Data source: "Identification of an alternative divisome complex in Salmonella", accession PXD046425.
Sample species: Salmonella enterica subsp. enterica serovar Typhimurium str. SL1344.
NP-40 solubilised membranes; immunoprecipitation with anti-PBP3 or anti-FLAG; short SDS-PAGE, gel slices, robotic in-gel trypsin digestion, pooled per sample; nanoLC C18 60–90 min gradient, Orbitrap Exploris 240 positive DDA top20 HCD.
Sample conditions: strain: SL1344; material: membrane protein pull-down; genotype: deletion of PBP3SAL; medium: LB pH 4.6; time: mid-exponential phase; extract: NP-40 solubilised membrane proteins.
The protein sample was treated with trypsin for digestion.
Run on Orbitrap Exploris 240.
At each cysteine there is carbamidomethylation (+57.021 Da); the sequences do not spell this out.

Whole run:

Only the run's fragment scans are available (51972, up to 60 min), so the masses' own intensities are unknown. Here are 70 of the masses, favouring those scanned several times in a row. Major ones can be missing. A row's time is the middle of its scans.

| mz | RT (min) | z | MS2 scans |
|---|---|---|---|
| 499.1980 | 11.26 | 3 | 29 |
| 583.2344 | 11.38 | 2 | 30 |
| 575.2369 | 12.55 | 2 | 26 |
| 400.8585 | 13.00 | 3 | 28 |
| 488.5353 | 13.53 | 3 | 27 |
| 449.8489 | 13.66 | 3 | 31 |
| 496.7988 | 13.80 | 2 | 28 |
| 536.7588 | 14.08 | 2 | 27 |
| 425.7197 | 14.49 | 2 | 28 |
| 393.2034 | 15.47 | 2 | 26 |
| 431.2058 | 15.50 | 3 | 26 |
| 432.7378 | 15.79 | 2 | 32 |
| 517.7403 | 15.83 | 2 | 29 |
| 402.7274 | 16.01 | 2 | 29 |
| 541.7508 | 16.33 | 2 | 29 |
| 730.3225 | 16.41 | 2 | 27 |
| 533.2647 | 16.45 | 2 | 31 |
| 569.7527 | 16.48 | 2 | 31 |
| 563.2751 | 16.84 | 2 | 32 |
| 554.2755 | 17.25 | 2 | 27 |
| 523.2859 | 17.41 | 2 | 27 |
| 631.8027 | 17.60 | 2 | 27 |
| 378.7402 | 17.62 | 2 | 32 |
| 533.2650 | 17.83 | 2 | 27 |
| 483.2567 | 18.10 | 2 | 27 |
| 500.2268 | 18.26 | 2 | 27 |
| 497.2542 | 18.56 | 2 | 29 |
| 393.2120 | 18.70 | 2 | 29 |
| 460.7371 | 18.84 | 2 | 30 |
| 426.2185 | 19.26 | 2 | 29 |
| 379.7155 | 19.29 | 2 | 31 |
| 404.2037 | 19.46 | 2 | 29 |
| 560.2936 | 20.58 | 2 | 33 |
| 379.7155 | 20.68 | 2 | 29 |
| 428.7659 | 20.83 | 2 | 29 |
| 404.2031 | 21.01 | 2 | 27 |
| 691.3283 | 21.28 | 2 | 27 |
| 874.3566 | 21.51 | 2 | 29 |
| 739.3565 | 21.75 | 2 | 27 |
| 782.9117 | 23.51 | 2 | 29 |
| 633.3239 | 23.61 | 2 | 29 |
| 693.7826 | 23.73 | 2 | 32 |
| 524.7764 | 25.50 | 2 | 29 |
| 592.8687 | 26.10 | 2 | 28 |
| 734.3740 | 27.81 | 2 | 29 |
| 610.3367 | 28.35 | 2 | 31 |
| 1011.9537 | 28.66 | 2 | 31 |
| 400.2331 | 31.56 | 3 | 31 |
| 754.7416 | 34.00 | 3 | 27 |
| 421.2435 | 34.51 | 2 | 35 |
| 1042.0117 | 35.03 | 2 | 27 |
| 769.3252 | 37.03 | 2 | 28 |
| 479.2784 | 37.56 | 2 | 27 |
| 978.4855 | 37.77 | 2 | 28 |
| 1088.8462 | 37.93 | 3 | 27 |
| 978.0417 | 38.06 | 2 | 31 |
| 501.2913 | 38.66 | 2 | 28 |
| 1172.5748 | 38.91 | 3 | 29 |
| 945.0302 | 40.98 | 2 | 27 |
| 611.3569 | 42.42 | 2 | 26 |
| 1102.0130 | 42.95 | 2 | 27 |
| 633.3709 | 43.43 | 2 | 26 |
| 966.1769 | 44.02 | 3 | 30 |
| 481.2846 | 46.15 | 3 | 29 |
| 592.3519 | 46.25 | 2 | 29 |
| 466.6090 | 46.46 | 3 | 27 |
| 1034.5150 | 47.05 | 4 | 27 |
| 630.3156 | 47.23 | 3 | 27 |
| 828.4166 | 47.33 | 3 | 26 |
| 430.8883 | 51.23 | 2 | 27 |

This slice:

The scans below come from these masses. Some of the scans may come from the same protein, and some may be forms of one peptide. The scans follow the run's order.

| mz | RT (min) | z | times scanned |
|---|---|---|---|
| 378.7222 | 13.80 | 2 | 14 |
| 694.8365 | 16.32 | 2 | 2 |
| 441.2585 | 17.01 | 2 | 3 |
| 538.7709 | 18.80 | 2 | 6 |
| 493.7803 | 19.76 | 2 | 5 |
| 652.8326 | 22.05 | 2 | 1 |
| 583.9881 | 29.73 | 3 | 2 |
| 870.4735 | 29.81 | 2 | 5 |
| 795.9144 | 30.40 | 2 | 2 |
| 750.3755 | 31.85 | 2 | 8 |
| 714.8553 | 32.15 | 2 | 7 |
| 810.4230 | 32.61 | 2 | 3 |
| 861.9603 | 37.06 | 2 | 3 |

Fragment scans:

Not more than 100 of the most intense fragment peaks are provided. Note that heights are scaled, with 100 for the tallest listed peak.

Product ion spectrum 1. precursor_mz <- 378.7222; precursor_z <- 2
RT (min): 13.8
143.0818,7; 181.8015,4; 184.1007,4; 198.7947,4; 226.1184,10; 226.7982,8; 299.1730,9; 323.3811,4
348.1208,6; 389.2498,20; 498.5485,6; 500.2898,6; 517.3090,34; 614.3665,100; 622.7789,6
Candidate sequences:
* AAPQITR: 95%
Source protein: Protein HflK (hflK, A0A719M4D9)
Peak annotations:
| m/z | ion |
|---|---|
| 614.3665 | y5 |
| 517.3090 | y4 |
| 389.2498 | y3 |
| 226.1184 | internal PQ |
| 299.1730 | y5-NH3++ |
| 143.0818 | b2 |
| 500.2898 | y4-NH3 |

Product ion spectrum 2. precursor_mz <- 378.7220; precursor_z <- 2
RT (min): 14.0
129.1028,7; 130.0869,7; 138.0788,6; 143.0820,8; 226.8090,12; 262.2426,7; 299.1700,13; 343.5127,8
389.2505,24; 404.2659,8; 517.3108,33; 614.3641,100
The same precursor as scan 1 and at about the same time. The peaks in common include scan 1's b2, y3, y4 and y5.
Candidate sequences:
* AAPQITR: 95%
Source protein: Protein HflK (hflK, A0A719M4D9)
Peak annotations:
| m/z | ion |
|---|---|
| 614.3641 | y5 |
| 517.3108 | y4 |
| 389.2505 | y3 |
| 299.1700 | y5-NH3++ |
| 143.0820 | b2 |

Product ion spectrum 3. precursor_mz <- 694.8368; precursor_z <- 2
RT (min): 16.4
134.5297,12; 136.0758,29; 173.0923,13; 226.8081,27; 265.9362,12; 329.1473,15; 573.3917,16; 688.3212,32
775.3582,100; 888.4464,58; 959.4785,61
Candidate sequences:
* TAQEAISPDETAR: 90%
Source protein: Integral membrane protein AefA (aefA, A0A0H3N8H3)
Peak annotations:
| m/z | ion |
|---|---|
| 775.3582 | y7 |
| 959.4785 | y9 |
| 888.4464 | y8 |
| 688.3212 | y6 |
| 329.1473 | internal AQE |
| 173.0923 | b2 |

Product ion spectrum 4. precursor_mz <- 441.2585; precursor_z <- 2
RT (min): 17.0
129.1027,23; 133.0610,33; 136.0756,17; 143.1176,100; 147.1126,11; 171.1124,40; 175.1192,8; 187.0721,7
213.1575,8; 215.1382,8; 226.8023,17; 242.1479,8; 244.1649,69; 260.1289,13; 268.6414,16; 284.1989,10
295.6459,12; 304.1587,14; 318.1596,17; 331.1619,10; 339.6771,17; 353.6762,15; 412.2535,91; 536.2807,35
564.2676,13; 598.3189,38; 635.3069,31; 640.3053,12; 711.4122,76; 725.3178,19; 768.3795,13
Candidate sequences:
* AVLADPAPK: 98%
Source protein: Phosphoethanolamine transferase CptA (cptA, Q7CPC0)
Peak annotations:
| m/z | ion |
|---|---|
| 143.1176 | a2 |
| 412.2535 | y4 |
| 244.1649 | y2 |
| 171.1124 | b2 |
| 598.3189 | y6 |
| 129.1027 | y1-H2O |
| 147.1126 | y1 |
| 284.1989 | b3 |
| 213.1575 | internal VL |
| 187.0721 | internal AD |

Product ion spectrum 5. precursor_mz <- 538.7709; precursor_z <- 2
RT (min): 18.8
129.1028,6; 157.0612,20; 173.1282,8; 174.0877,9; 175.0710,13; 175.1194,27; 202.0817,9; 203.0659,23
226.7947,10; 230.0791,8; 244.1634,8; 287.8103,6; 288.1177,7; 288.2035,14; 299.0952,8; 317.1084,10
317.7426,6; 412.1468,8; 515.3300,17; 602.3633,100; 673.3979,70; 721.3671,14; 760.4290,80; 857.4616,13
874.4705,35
Candidate sequences:
* SDNSASNLLR: 99%
Source protein: Protein HflK (hflK, A0A719M4D9)
Peak annotations:
| m/z | ion |
|---|---|
| 602.3633 | y5 |
| 760.4290 | y7 |
| 673.3979 | y6 |
| 874.4705 | y8 |
| 175.1194 | y1 |
| 203.0659 | b2 |
| 515.3300 | y4 |
| 288.2035 | y2 |
| 175.0710 | a2 |
| 317.1084 | b3 |
| 202.0817 | internal NS |
| 174.0877 | internal NS-CO |
| 230.0791 | internal DN |
| 299.0952 | b3-H2O |

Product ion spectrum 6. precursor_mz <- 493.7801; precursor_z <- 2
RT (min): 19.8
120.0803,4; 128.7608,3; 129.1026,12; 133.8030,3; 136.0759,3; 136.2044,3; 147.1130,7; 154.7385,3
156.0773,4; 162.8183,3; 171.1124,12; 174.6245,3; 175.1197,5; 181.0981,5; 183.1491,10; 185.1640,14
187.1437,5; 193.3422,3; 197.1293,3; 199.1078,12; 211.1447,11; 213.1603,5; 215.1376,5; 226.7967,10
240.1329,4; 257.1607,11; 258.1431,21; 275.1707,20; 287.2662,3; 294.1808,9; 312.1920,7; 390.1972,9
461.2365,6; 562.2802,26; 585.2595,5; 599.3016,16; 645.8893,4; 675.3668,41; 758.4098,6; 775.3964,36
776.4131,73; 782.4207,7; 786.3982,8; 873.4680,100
Candidate sequences:
* LPTLTADQK: 99%
Source protein: DUF3053 domain-containing protein (yiaF, A0A0H3NIY2)
Peak annotations:
| m/z | ion |
|---|---|
| 873.4680 | y8 |
| 776.4131 | y7 |
| 675.3668 | y6 |
| 562.2802 | y5 |
| 258.1431 | y2-NH3 |
| 275.1707 | y2 |
| 599.3016 | internal PTLTAD |
| 171.1124 | internal PT-CO |
| 129.1026 | y1-H2O |
| 199.1078 | internal PT |
| 257.1607 | y2-H2O |
| 211.1447 | b2 |
| 183.1491 | a2 |
| 390.1972 | y3 |
| 294.1808 | b3-H2O |
| 147.1130 | y1 |
| 312.1920 | b3 |
| 461.2365 | y4 |
| 758.4098 | y7-H2O |
| 215.1376 | internal TL |
| 181.0981 | internal PT-H2O |
| 187.1437 | internal TL-CO |
| 197.1293 | internal TL-H2O |

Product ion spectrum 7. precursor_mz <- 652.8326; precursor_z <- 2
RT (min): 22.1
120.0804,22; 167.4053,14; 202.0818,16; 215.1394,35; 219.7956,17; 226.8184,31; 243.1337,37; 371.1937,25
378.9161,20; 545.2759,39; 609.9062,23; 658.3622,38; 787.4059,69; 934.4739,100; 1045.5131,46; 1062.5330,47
Candidate sequences:
* LEQFEINQQR: 99%
Source protein: Integral membrane protein AefA (aefA, A0A0H3N8H3)
Peak annotations:
| m/z | ion |
|---|---|
| 934.4739 | y7 |
| 787.4059 | y6 |
| 1062.5330 | y8 |
| 1045.5131 | y8-NH3 |
| 545.2759 | y4 |
| 658.3622 | y5 |
| 243.1337 | b2 |
| 215.1394 | a2 |
| 371.1937 | b3 |
| 120.0804 | imm. F |

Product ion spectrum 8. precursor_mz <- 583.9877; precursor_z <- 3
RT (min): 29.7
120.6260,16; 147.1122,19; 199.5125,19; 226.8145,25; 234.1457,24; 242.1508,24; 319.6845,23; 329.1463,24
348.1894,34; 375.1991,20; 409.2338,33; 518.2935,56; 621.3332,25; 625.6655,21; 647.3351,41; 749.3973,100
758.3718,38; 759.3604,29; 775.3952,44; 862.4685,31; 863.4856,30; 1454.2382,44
Candidate sequences:
* LEHQLQLLQEAVNSK: 99%
Source protein: Integral membrane protein AefA (aefA, A0A0H3N8H3)
Peak annotations:
| m/z | ion |
|---|---|
| 749.3973 | b6 |
| 518.2935 | y5 |
| 775.3952 | y7 |
| 647.3351 | y6 |
| 758.3718 | y7-NH3 |
| 348.1894 | y3 |
| 862.4685 | b7 |
| 621.3332 | b5 |
| 329.1463 | internal QEA |
| 234.1457 | y2 |
| 242.1508 | internal QL |
| 375.1991 | b6++ |
| 147.1122 | y1 |

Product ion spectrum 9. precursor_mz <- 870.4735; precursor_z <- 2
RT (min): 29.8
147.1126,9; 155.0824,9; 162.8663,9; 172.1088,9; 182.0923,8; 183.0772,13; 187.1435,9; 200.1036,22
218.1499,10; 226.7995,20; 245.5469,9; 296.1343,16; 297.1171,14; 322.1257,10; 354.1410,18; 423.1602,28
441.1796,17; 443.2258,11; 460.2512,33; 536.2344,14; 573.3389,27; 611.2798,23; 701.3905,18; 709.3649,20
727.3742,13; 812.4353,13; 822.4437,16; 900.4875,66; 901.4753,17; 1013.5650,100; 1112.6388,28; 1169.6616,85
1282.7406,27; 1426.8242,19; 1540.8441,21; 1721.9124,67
Candidate sequences:
* QANGSLGVLAQQLQNAK: 99%
Source protein: DUF3053 domain-containing protein (yiaF, A0A0H3NIY2)
Peak annotations:
| m/z | ion |
|---|---|
| 1013.5650 | y9 |
| 1169.6616 | y11 |
| 900.4875 | y8 |
| 460.2512 | y4 |
| 1112.6388 | y10 |
| 1282.7406 | y12 |
| 573.3389 | y5 |
| 611.2798 | b7-NH3 |
| 200.1036 | b2 |
| 1540.8441 | y15 |
| 709.3649 | b8-H2O |
| 354.1410 | b4-NH3 |
| 701.3905 | y6 |
| 441.1796 | b5-NH3 |
| 296.1343 | b3-H2O |
| 822.4437 | b9-H2O |
| 297.1171 | b3-NH3 |
| 812.4353 | y7-NH3 |
| 183.0772 | b2-NH3 |
| 727.3742 | b8 |
| 443.2258 | y4-NH3 |
| 218.1499 | y2 |
| 172.1088 | a2 |
| 147.1126 | y1 |
| 182.0923 | b2-H2O |

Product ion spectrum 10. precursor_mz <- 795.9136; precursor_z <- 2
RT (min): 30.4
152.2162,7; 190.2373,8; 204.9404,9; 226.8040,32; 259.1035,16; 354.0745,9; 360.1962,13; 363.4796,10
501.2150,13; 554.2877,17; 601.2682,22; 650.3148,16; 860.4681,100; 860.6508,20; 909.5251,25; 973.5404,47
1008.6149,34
Candidate sequences:
* SGNLM[Oxidation]VLPLDQM[Oxidation]LK: 90%
Source protein: Protein HflK (hflK, A0A719M4D9)
Peak annotations:
| m/z | ion |
|---|---|
| 860.4681 | y7 |
| 973.5404 | y8 |
| 1008.6149 | y9-CH4SO |
| 601.2682 | b6-NH3 |
| 259.1035 | b3 |
| 650.3148 | y5 |
| 501.2150 | b5-H2O |
| 360.1962 | internal LM[Oxidation]V |

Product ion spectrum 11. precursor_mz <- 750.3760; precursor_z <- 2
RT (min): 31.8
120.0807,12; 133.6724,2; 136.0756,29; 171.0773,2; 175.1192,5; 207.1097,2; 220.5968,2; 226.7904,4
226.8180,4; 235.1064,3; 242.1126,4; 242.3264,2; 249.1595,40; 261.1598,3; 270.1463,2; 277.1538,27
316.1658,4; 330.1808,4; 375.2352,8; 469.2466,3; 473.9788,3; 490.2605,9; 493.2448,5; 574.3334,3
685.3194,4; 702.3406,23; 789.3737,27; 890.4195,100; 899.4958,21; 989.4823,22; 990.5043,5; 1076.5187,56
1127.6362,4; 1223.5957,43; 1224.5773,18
Candidate sequences:
* YLFSVTSPDDSLR: 99%
Source protein: Protein HflK (hflK, A0A719M4D9)
Peak annotations:
| m/z | ion |
|---|---|
| 890.4195 | y8 |
| 1076.5187 | y10 |
| 1223.5957 | y11 |
| 249.1595 | a2 |
| 136.0756 | imm. Y |
| 277.1538 | b2 |
| 789.3737 | y7 |
| 702.3406 | y6 |
| 989.4823 | y9 |
| 120.0807 | imm. F |
| 490.2605 | y4 |
| 375.2352 | y3 |
| 175.1192 | y1 |
| 493.2448 | b4-H2O |
| 685.3194 | y6-NH3 |
| 261.1598 | internal LF |
| 235.1064 | internal FS |

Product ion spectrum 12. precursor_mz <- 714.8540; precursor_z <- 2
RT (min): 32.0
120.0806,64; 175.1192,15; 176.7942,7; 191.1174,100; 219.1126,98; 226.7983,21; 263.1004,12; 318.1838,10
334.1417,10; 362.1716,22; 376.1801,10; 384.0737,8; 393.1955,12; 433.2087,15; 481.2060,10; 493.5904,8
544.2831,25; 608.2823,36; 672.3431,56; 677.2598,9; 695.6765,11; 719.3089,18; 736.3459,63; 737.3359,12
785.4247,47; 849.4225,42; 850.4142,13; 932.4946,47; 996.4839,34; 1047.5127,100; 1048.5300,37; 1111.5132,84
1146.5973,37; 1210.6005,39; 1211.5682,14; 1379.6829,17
Candidate sequences:
* AFVDFLQNTAM[Oxidation]R: 99%
Source protein: DUF3053 domain-containing protein (yiaF, A0A0H3NIY2)
Peak annotations:
| m/z | ion |
|---|---|
| 191.1174 | a2 |
| 219.1126 | b2 |
| 1111.5132 | y9 |
| 120.0806 | imm. F |
| 736.3459 | y6 |
| 672.3431 | y6-CH4SO |
| 785.4247 | y7-CH4SO |
| 932.4946 | y8-CH4SO |
| 849.4225 | y7 |
| 1210.6005 | y10 |
| 1146.5973 | y10-CH4SO |
| 608.2823 | y5 |
| 996.4839 | y8 |
| 544.2831 | y5-CH4SO |
| 362.1716 | internal FVD |
| 719.3089 | y6-NH3 |
| 175.1192 | y1 |
| 433.2087 | b4 |
| 393.1955 | y3 |
| 263.1004 | internal DF |
| 318.1838 | b3 |

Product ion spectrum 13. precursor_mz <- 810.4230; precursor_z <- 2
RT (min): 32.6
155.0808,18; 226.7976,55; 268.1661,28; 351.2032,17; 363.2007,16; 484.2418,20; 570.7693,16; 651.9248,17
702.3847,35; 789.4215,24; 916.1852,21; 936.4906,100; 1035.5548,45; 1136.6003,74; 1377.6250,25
Candidate sequences:
* TDPGLTVFNNVVTSR: 90%
Source protein: Phosphoethanolamine transferase CptA (cptA, Q7CPC0)
Peak annotations:
| m/z | ion |
|---|---|
| 936.4906 | y8 |
| 1136.6003 | y10 |
| 1035.5548 | y9 |
| 702.3847 | y13++ |
| 268.1661 | internal PGL |
| 789.4215 | y7 |
| 484.2418 | b5 |
| 155.0808 | internal PG |
| 363.2007 | y3 |

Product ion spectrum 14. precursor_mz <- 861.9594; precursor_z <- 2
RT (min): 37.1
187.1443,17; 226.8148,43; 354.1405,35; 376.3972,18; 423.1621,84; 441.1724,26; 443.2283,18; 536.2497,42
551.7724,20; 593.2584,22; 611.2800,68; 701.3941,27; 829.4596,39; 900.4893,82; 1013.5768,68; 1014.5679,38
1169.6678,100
Relative to scan 9, this peptide measures about 17.03 Da lighter. Shared peaks include that scan's y6, y8, y9 and y11.
Candidate sequences:
* [Gln->pyro-Glu]-QANGSLGVLAQQLQNAK: 99%
Source protein: DUF3053 domain-containing protein (yiaF, A0A0H3NIY2)
Peak annotations:
| m/z | ion |
|---|---|
| 1169.6678 | y11 |
| 423.1621 | b5-H2O |
| 900.4893 | y8 |
| 611.2800 | b7 |
| 1013.5768 | y9 |
| 536.2497 | b6-H2O |
| 829.4596 | y7 |
| 354.1405 | b4 |
| 701.3941 | y6 |
| 441.1724 | b5 |
| 443.2283 | y4-NH3 |

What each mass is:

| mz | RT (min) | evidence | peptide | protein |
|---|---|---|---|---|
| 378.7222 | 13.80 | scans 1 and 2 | AAPQITR | hflK |
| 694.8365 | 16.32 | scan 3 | TAQEAISPDETAR | aefA |
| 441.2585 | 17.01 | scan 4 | AVLADPAPK | cptA |
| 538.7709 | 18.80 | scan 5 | SDNSASNLLR | hflK |
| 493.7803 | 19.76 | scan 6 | LPTLTADQK | yiaF |
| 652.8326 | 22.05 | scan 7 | LEQFEINQQR | aefA |
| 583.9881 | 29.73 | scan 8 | LEHQLQLLQEAVNSK | aefA |
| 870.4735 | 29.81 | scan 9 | QANGSLGVLAQQLQNAK | yiaF |
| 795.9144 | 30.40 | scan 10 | SGNLM[Oxidation]VLPLDQM[Oxidation]LK | hflK |
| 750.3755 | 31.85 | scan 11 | YLFSVTSPDDSLR | hflK |
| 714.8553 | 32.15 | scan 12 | AFVDFLQNTAM[Oxidation]R | yiaF |
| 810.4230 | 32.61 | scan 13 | TDPGLTVFNNVVTSR | cptA |
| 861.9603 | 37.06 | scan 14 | [Gln->pyro-Glu]-QANGSLGVLAQQLQNAK | yiaF |

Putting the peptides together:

- Scans 1, 2, 5, 10 and 11: 4 peptides of Protein HflK (hflK, A0A719M4D9). These scans cover residues 173-185, 317-323, 347-360 and 369-378 of its 419 residues.
- Scans 3, 7 and 8: 3 peptides of Integral membrane protein AefA (aefA, A0A0H3N8H3). These scans cover residues 246-260, 268-280 and 374-383 of its 1120 residues.
- Scans 4 and 13: 2 peptides of Phosphoethanolamine transferase CptA (cptA, Q7CPC0). These scans cover residues 271-285 and 374-382 of its 577 residues.
- Scans 6, 9, 12 and 14: 3 peptides of DUF3053 domain-containing protein (yiaF, A0A0H3NIY2). These scans cover residues 36-47, 52-60 and 113-129 of its 236 residues.